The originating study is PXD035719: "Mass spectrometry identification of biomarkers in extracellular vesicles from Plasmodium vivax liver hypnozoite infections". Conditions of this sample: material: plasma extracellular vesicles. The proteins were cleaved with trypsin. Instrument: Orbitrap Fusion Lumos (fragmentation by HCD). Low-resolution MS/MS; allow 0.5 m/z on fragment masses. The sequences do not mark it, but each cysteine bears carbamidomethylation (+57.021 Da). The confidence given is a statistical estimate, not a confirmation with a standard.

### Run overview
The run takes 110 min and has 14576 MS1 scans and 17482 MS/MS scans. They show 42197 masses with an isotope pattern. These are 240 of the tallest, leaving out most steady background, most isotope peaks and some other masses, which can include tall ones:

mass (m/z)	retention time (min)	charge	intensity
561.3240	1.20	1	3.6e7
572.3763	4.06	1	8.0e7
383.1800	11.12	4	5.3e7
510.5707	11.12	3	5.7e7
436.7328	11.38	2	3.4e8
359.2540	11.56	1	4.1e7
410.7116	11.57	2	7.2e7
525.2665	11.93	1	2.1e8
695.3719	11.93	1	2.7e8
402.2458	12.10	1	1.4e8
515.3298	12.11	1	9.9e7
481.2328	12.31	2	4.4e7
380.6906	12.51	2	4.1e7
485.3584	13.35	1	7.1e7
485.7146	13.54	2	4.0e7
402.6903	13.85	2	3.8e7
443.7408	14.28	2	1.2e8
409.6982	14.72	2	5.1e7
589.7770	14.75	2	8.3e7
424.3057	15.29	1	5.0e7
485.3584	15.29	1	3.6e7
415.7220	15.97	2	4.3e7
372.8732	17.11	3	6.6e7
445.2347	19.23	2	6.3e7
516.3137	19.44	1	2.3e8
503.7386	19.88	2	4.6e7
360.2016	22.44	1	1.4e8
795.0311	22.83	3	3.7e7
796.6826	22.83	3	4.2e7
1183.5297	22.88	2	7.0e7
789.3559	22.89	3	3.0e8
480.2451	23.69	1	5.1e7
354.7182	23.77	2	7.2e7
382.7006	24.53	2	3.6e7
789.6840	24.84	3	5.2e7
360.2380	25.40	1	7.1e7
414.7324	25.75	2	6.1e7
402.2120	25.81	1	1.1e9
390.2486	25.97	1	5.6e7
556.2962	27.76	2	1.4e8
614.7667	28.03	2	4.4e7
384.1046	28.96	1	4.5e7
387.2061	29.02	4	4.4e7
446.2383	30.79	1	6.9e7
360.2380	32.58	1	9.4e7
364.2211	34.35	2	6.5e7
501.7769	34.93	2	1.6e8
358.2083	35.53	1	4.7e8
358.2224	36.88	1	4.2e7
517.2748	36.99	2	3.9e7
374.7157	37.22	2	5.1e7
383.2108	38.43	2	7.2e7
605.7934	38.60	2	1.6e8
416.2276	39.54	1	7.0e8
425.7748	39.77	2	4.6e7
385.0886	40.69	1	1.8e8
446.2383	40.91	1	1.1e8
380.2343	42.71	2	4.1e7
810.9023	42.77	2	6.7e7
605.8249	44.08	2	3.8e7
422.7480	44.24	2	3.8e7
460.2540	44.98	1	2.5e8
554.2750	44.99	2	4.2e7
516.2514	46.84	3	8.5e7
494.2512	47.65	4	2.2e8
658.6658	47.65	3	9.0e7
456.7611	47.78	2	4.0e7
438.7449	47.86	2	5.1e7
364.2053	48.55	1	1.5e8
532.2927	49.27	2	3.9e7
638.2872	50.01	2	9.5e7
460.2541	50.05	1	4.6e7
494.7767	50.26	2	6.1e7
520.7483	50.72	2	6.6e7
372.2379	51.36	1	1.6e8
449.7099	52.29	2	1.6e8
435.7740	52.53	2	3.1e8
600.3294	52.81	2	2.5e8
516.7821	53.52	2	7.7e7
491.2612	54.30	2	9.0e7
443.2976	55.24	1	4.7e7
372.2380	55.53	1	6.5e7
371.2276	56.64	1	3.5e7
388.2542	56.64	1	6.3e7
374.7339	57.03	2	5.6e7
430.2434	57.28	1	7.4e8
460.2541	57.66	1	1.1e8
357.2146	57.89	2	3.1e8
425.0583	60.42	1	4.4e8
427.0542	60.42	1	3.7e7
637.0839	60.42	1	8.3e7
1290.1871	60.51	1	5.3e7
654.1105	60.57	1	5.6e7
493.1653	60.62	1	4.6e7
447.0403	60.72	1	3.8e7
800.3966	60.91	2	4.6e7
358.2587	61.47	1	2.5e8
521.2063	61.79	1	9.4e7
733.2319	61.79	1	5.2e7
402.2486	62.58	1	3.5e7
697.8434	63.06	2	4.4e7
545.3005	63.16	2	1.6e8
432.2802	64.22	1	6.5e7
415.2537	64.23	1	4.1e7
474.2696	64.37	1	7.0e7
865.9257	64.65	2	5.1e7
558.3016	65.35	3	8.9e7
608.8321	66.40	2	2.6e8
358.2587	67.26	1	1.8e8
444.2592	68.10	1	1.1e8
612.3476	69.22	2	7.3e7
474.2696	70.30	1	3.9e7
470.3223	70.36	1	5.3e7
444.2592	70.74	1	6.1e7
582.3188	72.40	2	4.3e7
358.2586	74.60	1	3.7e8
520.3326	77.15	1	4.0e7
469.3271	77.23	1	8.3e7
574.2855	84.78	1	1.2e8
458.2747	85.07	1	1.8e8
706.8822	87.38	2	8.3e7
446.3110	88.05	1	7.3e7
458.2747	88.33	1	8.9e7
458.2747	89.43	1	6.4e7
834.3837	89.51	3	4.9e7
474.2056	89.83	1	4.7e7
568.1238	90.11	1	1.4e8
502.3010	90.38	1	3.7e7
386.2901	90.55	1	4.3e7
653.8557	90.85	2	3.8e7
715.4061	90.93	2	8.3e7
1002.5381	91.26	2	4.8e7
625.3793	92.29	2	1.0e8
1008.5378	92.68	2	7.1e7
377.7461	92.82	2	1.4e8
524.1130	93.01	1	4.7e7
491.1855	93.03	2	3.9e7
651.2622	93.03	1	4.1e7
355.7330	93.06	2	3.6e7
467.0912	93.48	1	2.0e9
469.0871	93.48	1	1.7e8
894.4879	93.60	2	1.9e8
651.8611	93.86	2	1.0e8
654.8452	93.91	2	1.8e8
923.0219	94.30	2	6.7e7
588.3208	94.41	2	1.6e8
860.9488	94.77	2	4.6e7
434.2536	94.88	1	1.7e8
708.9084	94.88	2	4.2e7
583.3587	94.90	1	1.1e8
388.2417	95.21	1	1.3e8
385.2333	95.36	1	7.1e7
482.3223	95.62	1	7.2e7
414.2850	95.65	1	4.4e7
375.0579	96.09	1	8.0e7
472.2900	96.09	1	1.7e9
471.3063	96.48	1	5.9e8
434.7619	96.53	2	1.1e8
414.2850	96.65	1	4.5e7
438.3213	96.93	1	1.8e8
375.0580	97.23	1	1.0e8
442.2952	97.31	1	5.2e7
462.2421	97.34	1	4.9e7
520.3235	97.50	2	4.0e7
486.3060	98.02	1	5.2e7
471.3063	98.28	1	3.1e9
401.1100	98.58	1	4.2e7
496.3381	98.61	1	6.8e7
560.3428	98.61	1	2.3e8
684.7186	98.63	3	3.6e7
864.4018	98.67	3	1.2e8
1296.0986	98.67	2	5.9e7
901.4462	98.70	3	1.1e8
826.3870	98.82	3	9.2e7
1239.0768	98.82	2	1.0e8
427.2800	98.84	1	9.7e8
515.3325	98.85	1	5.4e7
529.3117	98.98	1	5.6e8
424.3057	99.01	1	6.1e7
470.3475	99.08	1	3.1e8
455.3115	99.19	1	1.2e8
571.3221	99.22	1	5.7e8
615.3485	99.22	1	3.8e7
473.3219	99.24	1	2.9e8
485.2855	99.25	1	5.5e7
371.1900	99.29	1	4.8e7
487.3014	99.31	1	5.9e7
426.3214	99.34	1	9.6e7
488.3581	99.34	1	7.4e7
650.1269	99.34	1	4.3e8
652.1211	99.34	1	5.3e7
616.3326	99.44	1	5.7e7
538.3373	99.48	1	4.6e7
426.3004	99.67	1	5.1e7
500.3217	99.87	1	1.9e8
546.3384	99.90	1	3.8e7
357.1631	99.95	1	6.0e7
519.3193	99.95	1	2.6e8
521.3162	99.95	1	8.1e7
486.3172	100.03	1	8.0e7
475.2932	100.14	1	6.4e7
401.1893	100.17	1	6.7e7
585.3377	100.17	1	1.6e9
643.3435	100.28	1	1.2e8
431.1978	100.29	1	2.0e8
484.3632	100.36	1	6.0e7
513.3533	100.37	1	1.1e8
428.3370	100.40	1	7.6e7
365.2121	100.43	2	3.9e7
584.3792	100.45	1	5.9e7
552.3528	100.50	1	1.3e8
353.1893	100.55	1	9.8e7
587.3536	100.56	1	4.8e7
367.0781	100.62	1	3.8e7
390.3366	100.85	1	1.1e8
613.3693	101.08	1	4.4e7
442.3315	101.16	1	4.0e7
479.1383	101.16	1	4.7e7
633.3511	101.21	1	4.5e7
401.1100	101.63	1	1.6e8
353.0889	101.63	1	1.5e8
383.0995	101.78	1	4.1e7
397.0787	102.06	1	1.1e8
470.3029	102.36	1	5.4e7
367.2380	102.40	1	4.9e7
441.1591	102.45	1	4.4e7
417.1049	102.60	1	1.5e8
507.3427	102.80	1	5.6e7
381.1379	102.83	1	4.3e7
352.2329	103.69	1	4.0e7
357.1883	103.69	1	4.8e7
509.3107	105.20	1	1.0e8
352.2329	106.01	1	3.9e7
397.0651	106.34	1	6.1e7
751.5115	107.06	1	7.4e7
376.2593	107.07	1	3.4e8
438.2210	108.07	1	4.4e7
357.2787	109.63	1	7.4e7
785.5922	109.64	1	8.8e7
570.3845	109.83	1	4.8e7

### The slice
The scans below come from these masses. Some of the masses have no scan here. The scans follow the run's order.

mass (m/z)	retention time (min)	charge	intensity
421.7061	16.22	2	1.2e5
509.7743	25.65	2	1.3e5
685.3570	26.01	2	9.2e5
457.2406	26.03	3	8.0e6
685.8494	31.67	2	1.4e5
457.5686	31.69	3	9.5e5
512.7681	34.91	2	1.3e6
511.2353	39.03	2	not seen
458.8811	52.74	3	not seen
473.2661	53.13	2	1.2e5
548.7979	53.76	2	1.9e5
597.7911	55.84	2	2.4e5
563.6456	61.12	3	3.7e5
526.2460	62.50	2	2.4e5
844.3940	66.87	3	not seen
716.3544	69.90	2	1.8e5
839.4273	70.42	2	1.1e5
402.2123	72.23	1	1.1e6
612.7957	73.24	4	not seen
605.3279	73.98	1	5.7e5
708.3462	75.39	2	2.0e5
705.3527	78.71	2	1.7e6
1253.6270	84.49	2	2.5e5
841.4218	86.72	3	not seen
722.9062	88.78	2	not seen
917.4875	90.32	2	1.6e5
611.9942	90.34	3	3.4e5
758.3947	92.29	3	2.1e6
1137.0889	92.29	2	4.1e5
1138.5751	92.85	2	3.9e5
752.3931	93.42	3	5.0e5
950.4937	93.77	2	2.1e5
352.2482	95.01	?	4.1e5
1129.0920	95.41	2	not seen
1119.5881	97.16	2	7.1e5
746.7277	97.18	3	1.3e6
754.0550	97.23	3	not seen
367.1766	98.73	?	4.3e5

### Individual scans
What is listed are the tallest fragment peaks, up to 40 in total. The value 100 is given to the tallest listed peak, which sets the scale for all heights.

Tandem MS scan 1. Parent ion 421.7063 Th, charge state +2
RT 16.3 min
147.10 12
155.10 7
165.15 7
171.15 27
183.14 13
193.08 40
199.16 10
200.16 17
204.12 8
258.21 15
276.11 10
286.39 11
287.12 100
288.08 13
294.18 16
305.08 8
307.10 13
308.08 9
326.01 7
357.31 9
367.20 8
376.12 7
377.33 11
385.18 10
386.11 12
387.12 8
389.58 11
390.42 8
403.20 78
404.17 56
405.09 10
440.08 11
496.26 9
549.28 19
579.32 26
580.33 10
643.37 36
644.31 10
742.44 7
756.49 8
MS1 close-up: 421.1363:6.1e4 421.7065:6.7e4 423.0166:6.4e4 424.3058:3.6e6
Fragment ions: 147.10 y1, 183.14 b2-NH3, 200.16 b2, 276.11 y2-H2O, 294.18 y2, 549.28 b5, 643.37 y5, 644.31 y5 M+1
Likeliest peptide: AQLVDM[+15.9949]K and a sodium ion in place of a proton (+21.982 Da), position not fixed by the fragments (0.40)

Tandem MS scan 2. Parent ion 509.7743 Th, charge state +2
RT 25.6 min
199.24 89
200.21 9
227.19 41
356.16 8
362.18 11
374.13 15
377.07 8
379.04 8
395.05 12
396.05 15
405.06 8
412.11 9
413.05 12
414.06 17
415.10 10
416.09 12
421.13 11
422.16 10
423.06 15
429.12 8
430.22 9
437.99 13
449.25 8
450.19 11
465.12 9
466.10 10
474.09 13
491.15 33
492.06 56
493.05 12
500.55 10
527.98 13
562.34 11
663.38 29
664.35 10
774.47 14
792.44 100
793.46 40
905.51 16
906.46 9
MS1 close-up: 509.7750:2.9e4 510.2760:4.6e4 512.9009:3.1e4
Fragment ions: 199.24 a2, 227.19 b2, 356.16 b3, 362.18 y4, 429.12 a4, 491.15 y5, 562.34 y6, 663.38 y7, 664.35 y7 M+1, 792.44 y8, 793.46 y8 M+1, 905.51 y9, 906.46 y9 M+1
Likeliest peptide: LLETAEAGSK (0.99)

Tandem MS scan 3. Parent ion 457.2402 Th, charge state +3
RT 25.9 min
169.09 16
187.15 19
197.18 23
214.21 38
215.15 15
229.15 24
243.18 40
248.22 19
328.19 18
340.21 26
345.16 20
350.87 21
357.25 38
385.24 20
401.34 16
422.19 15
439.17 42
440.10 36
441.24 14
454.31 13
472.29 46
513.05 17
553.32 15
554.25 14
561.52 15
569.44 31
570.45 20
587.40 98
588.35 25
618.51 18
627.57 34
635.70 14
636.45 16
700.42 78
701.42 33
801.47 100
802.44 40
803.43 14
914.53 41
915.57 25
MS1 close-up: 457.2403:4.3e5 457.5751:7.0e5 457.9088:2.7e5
Fragment ions: 197.18 b2-NH3, 214.21 b2, 248.22 y2, 328.19 b3, 350.87 y6^2, 385.24 y3, 401.34 y7^2, 454.31 y4-H2O, 472.29 y4, 513.05 y9-H2O^2, 569.44 b5, 587.40 y5, 588.35 y5 M+1, 635.70 y11^2, 700.42 y6, 701.42 y6 M+1, 801.47 y7, 802.44 y7 M+1, 914.53 y8, 915.57 y8 M+1
Likeliest peptide: VNNQLTLDSHTK (0.99)

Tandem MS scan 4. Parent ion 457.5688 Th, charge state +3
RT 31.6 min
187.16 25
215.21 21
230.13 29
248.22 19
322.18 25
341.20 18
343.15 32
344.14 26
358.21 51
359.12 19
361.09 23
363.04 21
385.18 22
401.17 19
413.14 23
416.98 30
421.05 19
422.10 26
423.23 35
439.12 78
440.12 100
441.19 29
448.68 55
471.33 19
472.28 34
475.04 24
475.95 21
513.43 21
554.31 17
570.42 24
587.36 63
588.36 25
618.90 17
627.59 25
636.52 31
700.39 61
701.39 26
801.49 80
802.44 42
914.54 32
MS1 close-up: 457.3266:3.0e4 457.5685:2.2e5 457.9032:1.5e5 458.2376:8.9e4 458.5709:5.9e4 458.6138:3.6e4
Against scan 3, the neutral mass is about 0.99 Da heavier. Shared peaks include that scan's y2, y3, y4, y5, y6, y7, y7^2 and y8.
Fragment ions: 187.16 a2, 215.21 b2, 230.13 y2-H2O, 248.22 y2, 385.18 y3, 401.17 y7^2, 472.28 y4, 587.36 y5, 588.36 y5 M+1, 627.59 y11-H2O^2, 636.52 y11^2, 700.39 y6, 701.39 y6 M+1, 801.49 y7, 802.44 y7 M+1, 914.54 y8
Likeliest peptide: VN[+0.9840]NQLTLDSHTK (0.85); else VNN[+0.9840]QLTLDSHTK (0.05); else VNNQ[+0.9840]LTLDSHTK (0.05)

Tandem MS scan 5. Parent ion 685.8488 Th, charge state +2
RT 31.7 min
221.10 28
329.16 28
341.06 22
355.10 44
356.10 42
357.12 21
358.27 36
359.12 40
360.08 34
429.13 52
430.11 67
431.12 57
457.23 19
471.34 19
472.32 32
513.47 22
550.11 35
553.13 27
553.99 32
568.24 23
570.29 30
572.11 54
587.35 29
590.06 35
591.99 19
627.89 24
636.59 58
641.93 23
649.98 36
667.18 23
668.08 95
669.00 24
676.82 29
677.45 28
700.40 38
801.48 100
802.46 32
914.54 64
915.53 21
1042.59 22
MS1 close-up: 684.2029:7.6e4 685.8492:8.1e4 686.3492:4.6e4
The same neutral mass as scan 4, at another charge and at about the same time. Recurring here: scan 4's y4, y5, y6, y7, y8 and y11^2.
Fragment ions: 329.16 b3, 457.23 b4, 472.32 y4, 570.29 b5, 587.35 y5, 636.59 y11^2, 676.82 precursor-H2O^2, 700.40 y6, 801.48 y7, 802.46 y7 M+1, 914.54 y8, 915.53 y8 M+1, 1042.59 y9
Likeliest peptide: VN[+0.9840]NQLTLDSHTK (0.55); else VNN[+0.9840]QLTLDSHTK (0.40)

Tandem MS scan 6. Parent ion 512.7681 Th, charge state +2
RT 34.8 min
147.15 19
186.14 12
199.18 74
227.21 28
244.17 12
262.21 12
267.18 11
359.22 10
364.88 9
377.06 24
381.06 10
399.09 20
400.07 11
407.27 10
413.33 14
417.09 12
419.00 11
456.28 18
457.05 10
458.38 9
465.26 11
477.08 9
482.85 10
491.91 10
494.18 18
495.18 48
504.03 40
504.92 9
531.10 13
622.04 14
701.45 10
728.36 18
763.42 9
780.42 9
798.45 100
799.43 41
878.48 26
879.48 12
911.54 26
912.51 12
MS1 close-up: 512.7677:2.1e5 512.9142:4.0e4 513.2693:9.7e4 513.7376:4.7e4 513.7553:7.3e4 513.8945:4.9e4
Fragment ions: 147.15 y1, 199.18 a2, 227.21 b2, 244.17 y2-H2O, 262.21 y2, 456.28 y8^2, 465.26 b4, 504.03 precursor-H2O^2, 763.42 b7, 780.42 y7-H2O, 798.45 y7, 799.43 y7 M+1, 878.48 b8, 879.48 b8 M+1, 911.54 y8, 912.51 y8 M+1
Likeliest peptide: LLTDQAVDK plus a sodium ion in place of a proton (+21.982 Da), site not determined (0.90)

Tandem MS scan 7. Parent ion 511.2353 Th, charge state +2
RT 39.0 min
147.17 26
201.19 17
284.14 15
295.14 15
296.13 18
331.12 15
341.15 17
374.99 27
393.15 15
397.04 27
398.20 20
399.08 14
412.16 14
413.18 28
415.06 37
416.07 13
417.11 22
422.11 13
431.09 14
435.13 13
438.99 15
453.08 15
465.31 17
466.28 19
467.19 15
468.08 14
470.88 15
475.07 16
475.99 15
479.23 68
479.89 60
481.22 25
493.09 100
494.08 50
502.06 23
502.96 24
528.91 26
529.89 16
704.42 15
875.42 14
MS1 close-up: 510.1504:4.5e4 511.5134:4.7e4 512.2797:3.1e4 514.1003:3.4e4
Fragment ions: -
Likeliest peptide: no peptide assigned

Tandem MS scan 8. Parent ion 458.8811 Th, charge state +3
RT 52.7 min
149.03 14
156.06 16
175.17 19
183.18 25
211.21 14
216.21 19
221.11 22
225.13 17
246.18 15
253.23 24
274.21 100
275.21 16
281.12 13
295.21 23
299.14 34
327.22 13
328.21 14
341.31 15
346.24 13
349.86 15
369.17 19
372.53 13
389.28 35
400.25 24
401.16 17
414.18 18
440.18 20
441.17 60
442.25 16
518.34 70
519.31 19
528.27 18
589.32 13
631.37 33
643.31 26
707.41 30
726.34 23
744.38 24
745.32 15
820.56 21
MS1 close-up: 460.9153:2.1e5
Fragment ions: 175.17 y1, 225.13 a2, 253.23 b2, 274.21 y2, 389.28 y3, 400.25 b3, 518.34 y4, 519.31 y4 M+1, 528.27 b4, 631.37 y5, 643.31 b5, 726.34 b6-H2O, 744.38 b6
Likeliest peptide: DHFQDTLEDVR (0.99)

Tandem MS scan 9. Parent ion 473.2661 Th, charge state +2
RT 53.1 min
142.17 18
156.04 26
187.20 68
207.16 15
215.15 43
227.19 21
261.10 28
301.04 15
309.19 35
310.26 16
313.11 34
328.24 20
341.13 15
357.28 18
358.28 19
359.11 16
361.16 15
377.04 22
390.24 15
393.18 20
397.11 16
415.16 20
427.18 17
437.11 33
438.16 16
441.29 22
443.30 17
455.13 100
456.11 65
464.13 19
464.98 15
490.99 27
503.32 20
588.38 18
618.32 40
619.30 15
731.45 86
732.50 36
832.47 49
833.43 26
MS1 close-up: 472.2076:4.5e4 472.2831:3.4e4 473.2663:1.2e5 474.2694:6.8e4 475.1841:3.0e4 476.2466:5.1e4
Fragment ions: 187.20 a2, 215.15 b2, 261.10 y2, 328.24 b3, 390.24 y3, 443.30 b4, 464.13 precursor-H2O^2, 503.32 y4, 618.32 y5, 619.30 y5 M+1, 731.45 y6, 732.50 y6 M+1, 832.47 y7, 833.43 y7 M+1
Likeliest peptide: LTLDIQ[+0.9840]NK (0.80); else LTLDIQN[+0.9840]K (0.15)

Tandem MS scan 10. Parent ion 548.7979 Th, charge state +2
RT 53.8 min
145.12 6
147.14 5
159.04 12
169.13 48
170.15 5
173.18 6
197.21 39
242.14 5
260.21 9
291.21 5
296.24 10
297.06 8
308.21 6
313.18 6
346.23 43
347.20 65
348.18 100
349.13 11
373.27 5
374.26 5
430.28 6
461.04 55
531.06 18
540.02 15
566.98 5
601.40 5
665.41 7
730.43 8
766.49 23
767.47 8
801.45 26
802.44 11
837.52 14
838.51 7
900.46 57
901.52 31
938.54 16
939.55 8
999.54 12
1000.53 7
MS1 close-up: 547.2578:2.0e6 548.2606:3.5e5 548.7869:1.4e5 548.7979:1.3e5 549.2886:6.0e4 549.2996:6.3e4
Fragment ions: 147.14 y1, 159.04 b2, 242.14 b3-H2O, 260.21 b3 or y2, 313.18 b4-H2O, 373.27 y3, 461.04 y8-H2O^2, 540.02 precursor-H2O^2, 665.41 y5, 766.49 y6, 767.47 y6 M+1, 837.52 y7, 838.51 y7 M+1, 938.54 y8, 939.55 y8 M+1
Likeliest peptide: SATATYELLK (0.99)

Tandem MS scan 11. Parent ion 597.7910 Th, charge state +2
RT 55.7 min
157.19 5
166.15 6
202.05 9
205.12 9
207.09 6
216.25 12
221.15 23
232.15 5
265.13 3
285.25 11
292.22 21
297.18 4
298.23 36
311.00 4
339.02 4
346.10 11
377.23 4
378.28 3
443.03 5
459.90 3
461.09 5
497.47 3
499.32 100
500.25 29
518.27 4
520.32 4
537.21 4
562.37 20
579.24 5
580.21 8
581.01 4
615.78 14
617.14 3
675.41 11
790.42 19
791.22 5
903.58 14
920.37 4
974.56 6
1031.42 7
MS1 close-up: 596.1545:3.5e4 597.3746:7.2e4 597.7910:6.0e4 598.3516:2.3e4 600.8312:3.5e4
Fragment ions: 157.19 y1-H2O, 221.15 b2, 232.15 y2, 292.22 b3, 346.10 y3, 377.23 a4, 520.32 b5, 562.37 y5, 675.41 y6, 790.42 y7, 903.58 y8, 974.56 y9, 1031.42 y10
Likeliest peptide: YGALDLTN[+0.9840]NGR (0.65); else YGALDLTNN[+0.9840]GR (0.30)

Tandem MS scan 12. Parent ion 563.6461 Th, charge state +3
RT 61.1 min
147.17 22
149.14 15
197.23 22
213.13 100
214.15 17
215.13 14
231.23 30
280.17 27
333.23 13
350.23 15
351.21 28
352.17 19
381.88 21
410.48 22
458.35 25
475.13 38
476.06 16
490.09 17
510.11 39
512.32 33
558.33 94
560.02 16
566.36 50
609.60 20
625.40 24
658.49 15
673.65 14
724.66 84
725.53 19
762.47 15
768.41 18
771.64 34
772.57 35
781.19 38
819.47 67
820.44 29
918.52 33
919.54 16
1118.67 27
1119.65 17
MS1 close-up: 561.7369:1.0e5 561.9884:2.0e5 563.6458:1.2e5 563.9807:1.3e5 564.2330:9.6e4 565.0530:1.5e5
Fragment ions: 147.17 y1, 213.13 y3^2, 381.88 y6^2, 410.48 y7^2, 512.32 y4, 560.02 y10^2, 609.60 y11^2, 625.40 y5, 658.49 b6, 724.66 y13^2, 762.47 y6, 771.64 b7 or b14^2, 781.19 y14^2, 819.47 y7, 820.44 y7 M+1, 918.52 y8, 919.54 y8 M+1, 1118.67 y10, 1119.65 y10 M+1
Likeliest peptide: KITEVSLVGHLSYDK (0.99)

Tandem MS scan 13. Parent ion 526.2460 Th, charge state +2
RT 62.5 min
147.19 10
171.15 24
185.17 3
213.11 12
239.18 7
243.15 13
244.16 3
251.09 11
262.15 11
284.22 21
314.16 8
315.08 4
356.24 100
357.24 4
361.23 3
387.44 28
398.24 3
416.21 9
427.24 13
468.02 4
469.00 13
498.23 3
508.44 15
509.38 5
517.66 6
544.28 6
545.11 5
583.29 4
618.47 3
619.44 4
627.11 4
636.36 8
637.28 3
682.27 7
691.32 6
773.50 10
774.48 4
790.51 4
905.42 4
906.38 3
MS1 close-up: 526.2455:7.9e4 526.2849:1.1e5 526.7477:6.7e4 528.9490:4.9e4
Fragment ions: 147.19 y1, 251.09 a2, 262.15 y2, 361.23 y3, 387.44 y6^2, 398.24 b3-H2O, 416.21 b3, 469.00 y7^2, 508.44 y4, 509.38 y4 M+1, 544.28 b4, 618.47 y5-H2O, 619.44 y5-NH3, 636.36 y5, 637.28 y5 M+1, 691.32 b5, 773.50 y6, 774.48 y6 M+1, 790.51 b6, 905.42 b7
Likeliest peptide: DYHQFVDK (0.99)

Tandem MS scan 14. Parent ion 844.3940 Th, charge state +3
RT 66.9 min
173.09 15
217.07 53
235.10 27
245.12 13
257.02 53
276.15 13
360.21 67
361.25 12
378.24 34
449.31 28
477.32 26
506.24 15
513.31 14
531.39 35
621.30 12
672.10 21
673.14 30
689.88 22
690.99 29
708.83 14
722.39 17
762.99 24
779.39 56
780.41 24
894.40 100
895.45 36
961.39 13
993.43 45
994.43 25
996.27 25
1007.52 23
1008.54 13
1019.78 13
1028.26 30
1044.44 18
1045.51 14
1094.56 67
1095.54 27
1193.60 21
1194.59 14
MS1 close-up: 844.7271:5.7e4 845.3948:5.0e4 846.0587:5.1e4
Fragment ions: 276.15 y2, 360.21 b3-H2O, 361.25 b3-H2O M+1, 378.24 b3, 449.31 a4, 477.32 b4, 506.24 y4, 621.30 y5, 722.39 y6, 762.99 y14^2, 779.39 y7, 780.41 y7 M+1, 894.40 y8, 895.45 y8 M+1, 993.43 y9, 994.43 y9 M+1, 1007.52 b10, 1008.54 b10 M+1, 1028.26 y20^2, 1094.56 y10, 1095.54 y10 M+1, 1193.60 y11, 1194.59 y11 M+1
Likeliest peptide: ITYVPM[+15.9949]TGGAPSM[+15.9949]VTVDGTDTETR (0.99)

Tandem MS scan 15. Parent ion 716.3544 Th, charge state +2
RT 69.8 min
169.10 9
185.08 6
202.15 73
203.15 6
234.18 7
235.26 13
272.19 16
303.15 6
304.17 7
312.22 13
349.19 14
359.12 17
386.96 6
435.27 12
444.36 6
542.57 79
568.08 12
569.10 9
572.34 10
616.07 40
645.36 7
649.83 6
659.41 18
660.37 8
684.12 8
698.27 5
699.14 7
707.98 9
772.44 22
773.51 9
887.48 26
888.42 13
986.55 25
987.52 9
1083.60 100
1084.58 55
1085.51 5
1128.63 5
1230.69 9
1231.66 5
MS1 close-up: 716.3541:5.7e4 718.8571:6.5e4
Fragment ions: 185.08 b2-NH3, 202.15 b2, 272.19 y2, 349.19 b3, 386.96 y6^2, 435.27 y3, 444.36 y7^2, 542.57 y9^2, 572.34 y4, 616.07 y10^2, 659.41 y5, 660.37 b6, 772.44 y6, 887.48 y7, 888.42 y7 M+1, 986.55 y8, 987.52 y8 M+1, 1083.60 y9, 1084.58 y9 M+1, 1230.69 y10, 1231.66 y10 M+1
Likeliest peptide: SNFPVDLSHYPR (0.99)

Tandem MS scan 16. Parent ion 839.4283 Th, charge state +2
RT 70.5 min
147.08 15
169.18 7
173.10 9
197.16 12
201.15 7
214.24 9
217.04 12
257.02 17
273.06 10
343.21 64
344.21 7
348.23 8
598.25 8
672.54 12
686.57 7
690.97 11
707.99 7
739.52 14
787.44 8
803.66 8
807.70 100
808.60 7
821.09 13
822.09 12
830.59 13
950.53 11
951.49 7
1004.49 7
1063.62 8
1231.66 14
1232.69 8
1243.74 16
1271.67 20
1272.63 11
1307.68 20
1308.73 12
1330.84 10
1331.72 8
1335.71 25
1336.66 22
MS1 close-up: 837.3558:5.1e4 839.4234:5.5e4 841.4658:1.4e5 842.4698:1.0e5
Fragment ions: 147.08 y1, 173.10 a2, 201.15 b2, 343.21 y3, 348.23 b3, 739.52 y7, 830.59 precursor-H2O^2, 1004.49 y9, 1231.66 y11, 1232.69 y11 M+1, 1307.68 a12, 1330.84 y12, 1331.72 y12 M+1, 1335.71 b12, 1336.66 b12 M+1
Likeliest peptide: TVM[+15.9949]VNIENPEGIPVK with a sodium ion in place of a proton (+21.982 Da) (unlocalised) (0.90)

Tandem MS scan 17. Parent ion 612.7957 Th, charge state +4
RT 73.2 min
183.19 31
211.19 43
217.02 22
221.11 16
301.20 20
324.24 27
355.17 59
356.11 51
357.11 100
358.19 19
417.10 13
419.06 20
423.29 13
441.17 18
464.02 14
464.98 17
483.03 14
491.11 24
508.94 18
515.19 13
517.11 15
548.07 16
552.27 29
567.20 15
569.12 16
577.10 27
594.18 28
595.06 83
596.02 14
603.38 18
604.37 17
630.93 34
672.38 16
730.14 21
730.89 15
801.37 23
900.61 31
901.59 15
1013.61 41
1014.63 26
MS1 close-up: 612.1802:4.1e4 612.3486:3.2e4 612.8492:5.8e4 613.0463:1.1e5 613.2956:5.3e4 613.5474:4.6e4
Fragment ions: 355.17 b4-NH3, 517.11 b5-H2O, 567.20 y5 or y15^3, 900.61 y16^2
Likeliest peptide: SGVQM[+31.9898]NTNFFHESGLEAHVALK (0.30)

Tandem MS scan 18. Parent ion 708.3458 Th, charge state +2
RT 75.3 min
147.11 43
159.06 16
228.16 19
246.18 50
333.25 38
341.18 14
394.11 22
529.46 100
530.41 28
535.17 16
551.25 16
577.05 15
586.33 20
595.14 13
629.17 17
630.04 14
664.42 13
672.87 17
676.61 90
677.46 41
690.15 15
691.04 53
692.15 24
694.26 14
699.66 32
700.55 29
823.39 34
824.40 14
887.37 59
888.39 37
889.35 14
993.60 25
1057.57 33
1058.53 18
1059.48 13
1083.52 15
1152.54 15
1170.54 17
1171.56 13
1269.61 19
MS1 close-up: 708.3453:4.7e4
Fragment ions: 147.11 y1, 159.06 b2, 228.16 b3-H2O or y2-H2O, 246.18 y2 or b3, 333.25 y3, 341.18 b4-H2O, 529.46 y5 or y9^2, 577.05 y10-H2O^2, 699.66 precursor-H2O^2, 887.37 b8, 888.39 b8 M+1, 1057.57 y9, 1058.53 y9 M+1, 1083.52 b10, 1152.54 b11-H2O, 1170.54 b11 or y10, 1269.61 b12
Likeliest peptide: SASLPM[+15.9949]FDPVSVK + a sodium ion in place of a proton (+21.982 Da) (site open) (0.85); else SASLP[+15.9949]MFDPVSVK and a sodium ion in place of a proton (+21.982 Da), position not fixed by the fragments (0.05)

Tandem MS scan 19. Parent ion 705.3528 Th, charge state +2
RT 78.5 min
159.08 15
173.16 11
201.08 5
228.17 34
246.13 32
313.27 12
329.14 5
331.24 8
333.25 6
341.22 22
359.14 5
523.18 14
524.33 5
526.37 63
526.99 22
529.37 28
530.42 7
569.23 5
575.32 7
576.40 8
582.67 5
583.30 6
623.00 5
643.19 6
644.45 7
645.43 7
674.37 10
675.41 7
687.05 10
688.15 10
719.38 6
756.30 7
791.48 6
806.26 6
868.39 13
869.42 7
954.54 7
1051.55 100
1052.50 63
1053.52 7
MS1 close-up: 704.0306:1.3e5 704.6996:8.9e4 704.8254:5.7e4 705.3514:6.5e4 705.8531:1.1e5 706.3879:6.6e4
Compared with scan 18, the neutral mass is about 5.99 Da lighter. Shared peaks include scan 18's b2 and y3. Moved by the same mass: that scan's y9 to 1051.55.
Fragment ions: 159.08 b2, 228.17 b3-H2O or y2-H2O, 246.13 b3 or y2, 331.24 a4, 333.25 y3, 341.22 b4-H2O, 359.14 b4, 526.37 y9^2, 529.37 y5, 530.42 y5 M+1, 644.45 y6, 791.48 y7, 954.54 y8, 1051.55 y9, 1052.50 y9 M+1
Likeliest peptide: SASLPM[+31.9898]FDPVSVK (0.90)

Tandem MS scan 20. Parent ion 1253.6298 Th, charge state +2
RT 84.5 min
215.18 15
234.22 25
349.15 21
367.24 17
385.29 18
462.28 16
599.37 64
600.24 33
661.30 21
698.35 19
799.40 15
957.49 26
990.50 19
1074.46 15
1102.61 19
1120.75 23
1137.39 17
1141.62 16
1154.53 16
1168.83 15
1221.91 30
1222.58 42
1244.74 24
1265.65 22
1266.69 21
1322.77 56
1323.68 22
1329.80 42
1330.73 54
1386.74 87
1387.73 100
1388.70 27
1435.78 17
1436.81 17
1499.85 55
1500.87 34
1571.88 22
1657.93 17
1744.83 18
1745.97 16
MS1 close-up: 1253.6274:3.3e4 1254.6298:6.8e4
Fragment ions: 234.22 y2, 349.15 y3, 367.24 b4-H2O, 385.29 b4, 462.28 y4, 599.37 y5, 600.24 y5 M+1, 661.30 b6, 698.35 y6, 799.40 y7, 957.49 y9, 990.50 b10-NH3, 1102.61 b11-H2O, 1120.75 b11, 1137.39 b22^2, 1168.83 y22^2, 1244.74 precursor-H2O^2, 1329.80 y12, 1386.74 y13, 1499.85 y14, 1500.87 y14 M+1, 1657.93 y16, 1744.83 y17, 1745.97 y17 M+1
Likeliest peptide: GLLTFETSSALGPQM[+15.9949]SATVHLDSK (0.99)

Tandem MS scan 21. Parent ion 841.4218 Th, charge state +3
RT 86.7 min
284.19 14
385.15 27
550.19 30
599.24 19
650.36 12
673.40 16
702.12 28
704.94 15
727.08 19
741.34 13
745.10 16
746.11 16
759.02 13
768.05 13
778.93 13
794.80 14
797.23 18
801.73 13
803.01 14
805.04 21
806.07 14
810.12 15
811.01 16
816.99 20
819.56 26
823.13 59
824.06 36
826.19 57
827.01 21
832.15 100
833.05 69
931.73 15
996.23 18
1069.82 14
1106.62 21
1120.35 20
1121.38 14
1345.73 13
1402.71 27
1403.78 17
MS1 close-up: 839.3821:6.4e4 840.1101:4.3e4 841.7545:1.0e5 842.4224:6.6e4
Fragment ions: 284.19 b3, 385.15 b4, 599.24 y5, 673.40 y12^2, 702.12 b14^2 or y13^2, 931.73 y18^2, 996.23 y19^2, 1069.82 y20^2, 1345.73 y12, 1402.71 b14 or y13
Likeliest peptide: GLLTFETSSALGPQM[+31.9898]SATVHLDSK (0.35)

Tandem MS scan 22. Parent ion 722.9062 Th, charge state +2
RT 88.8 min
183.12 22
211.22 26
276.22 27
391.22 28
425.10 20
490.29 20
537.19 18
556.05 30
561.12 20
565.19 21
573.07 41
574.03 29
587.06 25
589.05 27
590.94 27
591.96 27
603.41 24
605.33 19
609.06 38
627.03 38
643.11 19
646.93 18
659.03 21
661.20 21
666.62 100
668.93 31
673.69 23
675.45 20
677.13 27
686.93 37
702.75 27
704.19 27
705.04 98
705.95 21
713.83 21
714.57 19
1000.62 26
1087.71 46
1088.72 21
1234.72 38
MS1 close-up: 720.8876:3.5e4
Fragment ions: 183.12 a2, 211.22 b2, 276.22 y2, 391.22 y3, 490.29 y4, 603.41 y5, 609.06 y11-H2O^2, 666.62 y12^2, 713.83 precursor-H2O^2, 1000.62 y9, 1087.71 y10, 1088.72 y10 M+1, 1234.72 y11
Likeliest peptide: LPFSGQVLLVDEK (0.99)

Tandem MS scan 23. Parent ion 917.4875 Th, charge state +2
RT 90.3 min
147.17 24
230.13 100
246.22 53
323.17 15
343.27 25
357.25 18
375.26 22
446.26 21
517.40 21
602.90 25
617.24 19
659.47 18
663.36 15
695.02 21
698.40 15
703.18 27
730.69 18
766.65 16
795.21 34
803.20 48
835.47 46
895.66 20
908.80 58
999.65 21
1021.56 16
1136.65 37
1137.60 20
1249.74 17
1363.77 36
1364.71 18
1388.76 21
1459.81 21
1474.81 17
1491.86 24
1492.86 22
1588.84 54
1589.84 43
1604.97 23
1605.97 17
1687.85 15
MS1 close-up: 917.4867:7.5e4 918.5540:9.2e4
Fragment ions: 147.17 y1, 230.13 b2, 246.22 y2, 343.27 b3, 357.25 y3-H2O, 375.26 y3, 446.26 y4, 517.40 y5, 698.40 b6, 803.20 y14^2, 835.47 b7, 908.80 precursor-H2O^2, 999.65 y9, 1136.65 y10, 1137.60 y10 M+1, 1249.74 y11, 1363.77 y12, 1364.71 y12 M+1, 1388.76 b12, 1459.81 b13, 1474.81 y13-NH3, 1491.86 y13, 1492.86 y13 M+1, 1588.84 b14, 1589.84 b14 M+1, 1604.97 y14, 1605.97 y14 M+1, 1687.85 b15
Likeliest peptide: TQIQNIDIQQLAAEVK + a sodium ion in place of a proton (+21.982 Da) (site open) (0.90)

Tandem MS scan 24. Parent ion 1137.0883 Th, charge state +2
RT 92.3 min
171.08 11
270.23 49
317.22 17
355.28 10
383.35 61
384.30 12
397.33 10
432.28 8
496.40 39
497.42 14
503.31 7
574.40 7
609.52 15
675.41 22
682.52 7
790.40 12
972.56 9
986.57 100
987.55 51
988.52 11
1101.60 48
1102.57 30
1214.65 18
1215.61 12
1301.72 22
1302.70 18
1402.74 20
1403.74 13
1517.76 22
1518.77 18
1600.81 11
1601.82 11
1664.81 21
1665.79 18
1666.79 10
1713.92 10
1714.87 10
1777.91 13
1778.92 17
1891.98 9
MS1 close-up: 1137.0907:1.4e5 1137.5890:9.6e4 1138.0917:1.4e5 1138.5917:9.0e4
Fragment ions: 171.08 b2, 270.23 b3, 317.22 y3, 355.28 a4, 383.35 b4, 384.30 b4 M+1, 432.28 y4, 496.40 b5, 497.42 b5 M+1, 503.31 y5, 574.40 y6, 609.52 b6, 675.41 y7, 790.40 y8, 972.56 b9, 986.57 y10, 987.55 y10 M+1, 1101.60 y11, 1102.57 y11 M+1, 1214.65 y12, 1215.61 y12 M+1, 1301.72 y13, 1302.70 y13 M+1, 1402.74 y14, 1403.74 y14 M+1, 1517.76 y15, 1518.77 y15 M+1, 1664.81 y16, 1665.79 y16 M+1, 1777.91 y17, 1778.92 y17 M+1
Likeliest peptide: AVVIIIM[+15.9949]DTSLDPVDTAADAAR (0.99)

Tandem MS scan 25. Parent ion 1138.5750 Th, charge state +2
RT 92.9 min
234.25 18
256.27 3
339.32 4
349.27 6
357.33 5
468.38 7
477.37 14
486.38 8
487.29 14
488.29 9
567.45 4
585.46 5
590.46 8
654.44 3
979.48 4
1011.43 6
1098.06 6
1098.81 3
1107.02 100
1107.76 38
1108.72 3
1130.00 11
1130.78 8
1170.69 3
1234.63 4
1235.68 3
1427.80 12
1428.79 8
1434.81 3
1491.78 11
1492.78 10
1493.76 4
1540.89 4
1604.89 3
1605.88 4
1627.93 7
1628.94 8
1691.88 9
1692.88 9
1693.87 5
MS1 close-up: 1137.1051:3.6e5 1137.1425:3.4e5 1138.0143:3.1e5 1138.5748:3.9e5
Fragment ions: -
Likeliest peptide: no reliable match

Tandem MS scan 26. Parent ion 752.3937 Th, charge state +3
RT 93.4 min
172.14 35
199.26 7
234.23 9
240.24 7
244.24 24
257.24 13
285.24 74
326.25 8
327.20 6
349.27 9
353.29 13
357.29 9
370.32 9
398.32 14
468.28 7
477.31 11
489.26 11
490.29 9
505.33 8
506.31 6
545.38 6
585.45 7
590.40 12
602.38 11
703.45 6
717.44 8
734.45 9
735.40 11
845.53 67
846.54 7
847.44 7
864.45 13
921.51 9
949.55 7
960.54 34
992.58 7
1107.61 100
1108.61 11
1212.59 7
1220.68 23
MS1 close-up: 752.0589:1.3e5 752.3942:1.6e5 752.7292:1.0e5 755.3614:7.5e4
Fragment ions: 234.23 y2, 349.27 y3, 357.29 b4, 468.28 b5-H2O, 477.31 y5, 585.45 b6, 590.40 y6, 703.45 y7, 735.40 y14^2, 921.51 y9, 949.55 y18^2, 1212.59 y11
Likeliest peptide: AALTEVSLGSIYQAM[+15.9949]ILGADSK selected as M+1 (0.90)

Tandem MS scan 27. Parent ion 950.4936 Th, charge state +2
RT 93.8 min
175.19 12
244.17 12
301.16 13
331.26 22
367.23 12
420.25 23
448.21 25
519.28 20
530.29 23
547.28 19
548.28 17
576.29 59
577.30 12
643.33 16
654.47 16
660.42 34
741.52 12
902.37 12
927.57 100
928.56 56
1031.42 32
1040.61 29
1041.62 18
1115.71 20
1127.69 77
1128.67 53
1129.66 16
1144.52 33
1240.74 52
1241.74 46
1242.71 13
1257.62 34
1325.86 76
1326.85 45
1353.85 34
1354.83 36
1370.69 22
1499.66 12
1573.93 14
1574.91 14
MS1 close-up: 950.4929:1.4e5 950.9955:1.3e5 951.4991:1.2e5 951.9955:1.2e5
Fragment ions: 175.19 y1, 367.23 b4-NH3, 519.28 a5, 530.29 b5-NH3, 547.28 b5, 643.33 b6-NH3, 660.42 b6, 927.57 y8, 928.56 y8 M+1, 1040.61 y9, 1041.62 y9 M+1, 1127.69 y10, 1128.67 y10 M+1, 1240.74 y11, 1241.74 y11 M+1, 1353.85 y12, 1354.83 y12 M+1, 1573.93 y14, 1574.91 y14 M+1
Likeliest peptide: NPN[+0.9840]GYLLSLPVQELADR (0.80)

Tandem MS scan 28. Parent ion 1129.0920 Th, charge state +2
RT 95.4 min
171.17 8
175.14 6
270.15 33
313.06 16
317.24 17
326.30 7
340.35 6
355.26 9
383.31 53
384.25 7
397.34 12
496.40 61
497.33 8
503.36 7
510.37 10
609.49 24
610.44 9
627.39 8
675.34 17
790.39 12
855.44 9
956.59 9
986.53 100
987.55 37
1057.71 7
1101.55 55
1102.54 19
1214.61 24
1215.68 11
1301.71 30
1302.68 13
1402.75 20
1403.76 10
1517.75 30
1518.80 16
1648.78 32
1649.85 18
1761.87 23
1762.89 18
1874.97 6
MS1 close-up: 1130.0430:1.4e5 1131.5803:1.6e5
Relative to scan 24, this peptide measures about 15.99 Da lighter. Recurring here: scan 24's y7, y8, y10, y11, y12, y13, y14 and y15. Shifted by that mass: scan 24's b9 to 956.59, y16 to 1648.78, y17 to 1761.87.
Fragment ions: 171.17 b2, 175.14 y1, 270.15 b3, 317.24 y3, 355.26 a4, 383.31 b4, 384.25 b4 M+1, 496.40 b5, 497.33 b5 M+1, 503.36 y5, 609.49 b6, 610.44 b6 M+1, 675.34 y7, 790.39 y8, 855.44 b8, 956.59 b9, 986.53 y10, 987.55 y10 M+1, 1101.55 y11, 1102.54 y11 M+1, 1214.61 y12, 1215.68 y12 M+1, 1301.71 y13, 1302.68 y13 M+1, 1402.75 y14, 1403.76 y14 M+1, 1517.75 y15, 1518.80 y15 M+1, 1648.78 y16, 1649.85 y16 M+1, 1761.87 y17, 1762.89 y17 M+1, 1874.97 y18
Likeliest peptide: AVVIIIMDTSLDPVDTAADAAR (0.99)

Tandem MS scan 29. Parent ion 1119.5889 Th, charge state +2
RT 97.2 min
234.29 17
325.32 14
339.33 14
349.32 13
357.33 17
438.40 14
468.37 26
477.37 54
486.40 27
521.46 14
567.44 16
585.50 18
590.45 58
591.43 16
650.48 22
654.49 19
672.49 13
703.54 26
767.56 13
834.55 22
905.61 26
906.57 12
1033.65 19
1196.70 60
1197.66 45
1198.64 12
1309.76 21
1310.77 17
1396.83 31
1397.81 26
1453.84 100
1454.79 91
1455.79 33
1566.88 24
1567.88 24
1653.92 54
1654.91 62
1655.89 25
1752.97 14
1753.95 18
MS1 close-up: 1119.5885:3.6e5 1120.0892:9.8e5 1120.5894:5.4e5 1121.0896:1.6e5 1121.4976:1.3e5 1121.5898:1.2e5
Fragment ions: 234.29 y2, 339.33 b4-H2O, 349.32 y3, 357.33 b4, 468.37 b5-H2O, 477.37 y5, 486.40 b5, 567.44 b6-H2O, 585.50 b6, 590.45 y6, 591.43 y6 M+1, 654.49 b7-H2O, 672.49 b7, 703.54 y7, 767.56 b8-H2O, 834.55 y8, 905.61 y9, 906.57 y9 M+1, 1033.65 y10, 1196.70 y11, 1197.66 y11 M+1, 1309.76 y12, 1310.77 y12 M+1, 1396.83 y13, 1397.81 y13 M+1, 1453.84 y14, 1454.79 y14 M+1, 1566.88 y15, 1567.88 y15 M+1, 1653.92 y16, 1654.91 y16 M+1, 1752.97 y17, 1753.95 y17 M+1
Likeliest peptide: AALTEVSLGSIYQAMILGADSK (0.99)

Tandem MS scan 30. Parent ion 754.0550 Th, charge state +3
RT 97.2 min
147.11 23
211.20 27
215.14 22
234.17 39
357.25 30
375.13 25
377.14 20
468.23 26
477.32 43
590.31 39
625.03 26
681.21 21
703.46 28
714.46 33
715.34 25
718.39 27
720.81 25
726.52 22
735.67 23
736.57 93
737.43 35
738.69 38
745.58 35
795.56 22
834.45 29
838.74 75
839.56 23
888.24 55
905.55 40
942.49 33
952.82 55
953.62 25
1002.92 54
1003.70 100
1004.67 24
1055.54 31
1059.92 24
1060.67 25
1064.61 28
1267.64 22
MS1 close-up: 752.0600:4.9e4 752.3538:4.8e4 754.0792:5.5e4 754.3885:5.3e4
Fragment ions: -
Likeliest peptide: no confident match

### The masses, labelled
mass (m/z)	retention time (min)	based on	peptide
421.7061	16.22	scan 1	AQLVDM[+15.9949]K and a sodium ion in place of a proton (+21.982 Da), position not fixed by the fragments (only a guess)
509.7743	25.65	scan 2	LLETAEAGSK
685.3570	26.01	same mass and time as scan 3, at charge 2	VNNQLTLDSHTK
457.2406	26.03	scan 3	VNNQLTLDSHTK
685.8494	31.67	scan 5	VN[+0.9840]NQLTLDSHTK (site uncertain)
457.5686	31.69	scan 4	VN[+0.9840]NQLTLDSHTK (site uncertain)
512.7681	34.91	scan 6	LLTDQAVDK, carrying a sodium ion in place of a proton (+21.982 Da) at an undetermined site
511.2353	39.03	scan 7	unknown
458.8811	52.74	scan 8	DHFQDTLEDVR
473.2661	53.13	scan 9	LTLDIQ[+0.9840]NK (site uncertain)
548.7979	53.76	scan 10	SATATYELLK
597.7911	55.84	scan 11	YGALDLTN[+0.9840]NGR (site uncertain)
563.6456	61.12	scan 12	KITEVSLVGHLSYDK
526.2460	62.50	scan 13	DYHQFVDK
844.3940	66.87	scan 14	ITYVPM[+15.9949]TGGAPSM[+15.9949]VTVDGTDTETR
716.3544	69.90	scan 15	SNFPVDLSHYPR
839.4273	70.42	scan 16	TVM[+15.9949]VNIENPEGIPVK with a sodium ion in place of a proton (+21.982 Da); the site is not settled
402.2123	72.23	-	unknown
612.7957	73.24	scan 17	SGVQM[+31.9898]NTNFFHESGLEAHVALK (only a guess)
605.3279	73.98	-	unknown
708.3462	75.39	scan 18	SASLPM[+15.9949]FDPVSVK, carrying a sodium ion in place of a proton (+21.982 Da) at an undetermined site (site uncertain)
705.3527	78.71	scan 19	SASLPM[+31.9898]FDPVSVK
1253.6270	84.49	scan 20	GLLTFETSSALGPQM[+15.9949]SATVHLDSK
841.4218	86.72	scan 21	GLLTFETSSALGPQM[+31.9898]SATVHLDSK (only a guess)
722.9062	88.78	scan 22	LPFSGQVLLVDEK
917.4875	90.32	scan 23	TQIQNIDIQQLAAEVK with a sodium ion in place of a proton (+21.982 Da) (unlocalised)
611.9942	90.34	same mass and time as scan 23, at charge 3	TQIQNIDIQQLAAEVK and a sodium ion in place of a proton (+21.982 Da), position not fixed by the fragments
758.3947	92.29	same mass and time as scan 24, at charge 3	AVVIIIM[+15.9949]DTSLDPVDTAADAAR
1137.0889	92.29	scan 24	AVVIIIM[+15.9949]DTSLDPVDTAADAAR
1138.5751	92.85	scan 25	unknown
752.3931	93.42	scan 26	AALTEVSLGSIYQAM[+15.9949]ILGADSK selected as M+1
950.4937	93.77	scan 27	NPN[+0.9840]GYLLSLPVQELADR (uncertain)
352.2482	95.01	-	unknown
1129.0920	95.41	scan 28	AVVIIIMDTSLDPVDTAADAAR
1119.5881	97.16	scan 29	AALTEVSLGSIYQAMILGADSK
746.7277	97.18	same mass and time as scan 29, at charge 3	AALTEVSLGSIYQAMILGADSK
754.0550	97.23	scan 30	unknown
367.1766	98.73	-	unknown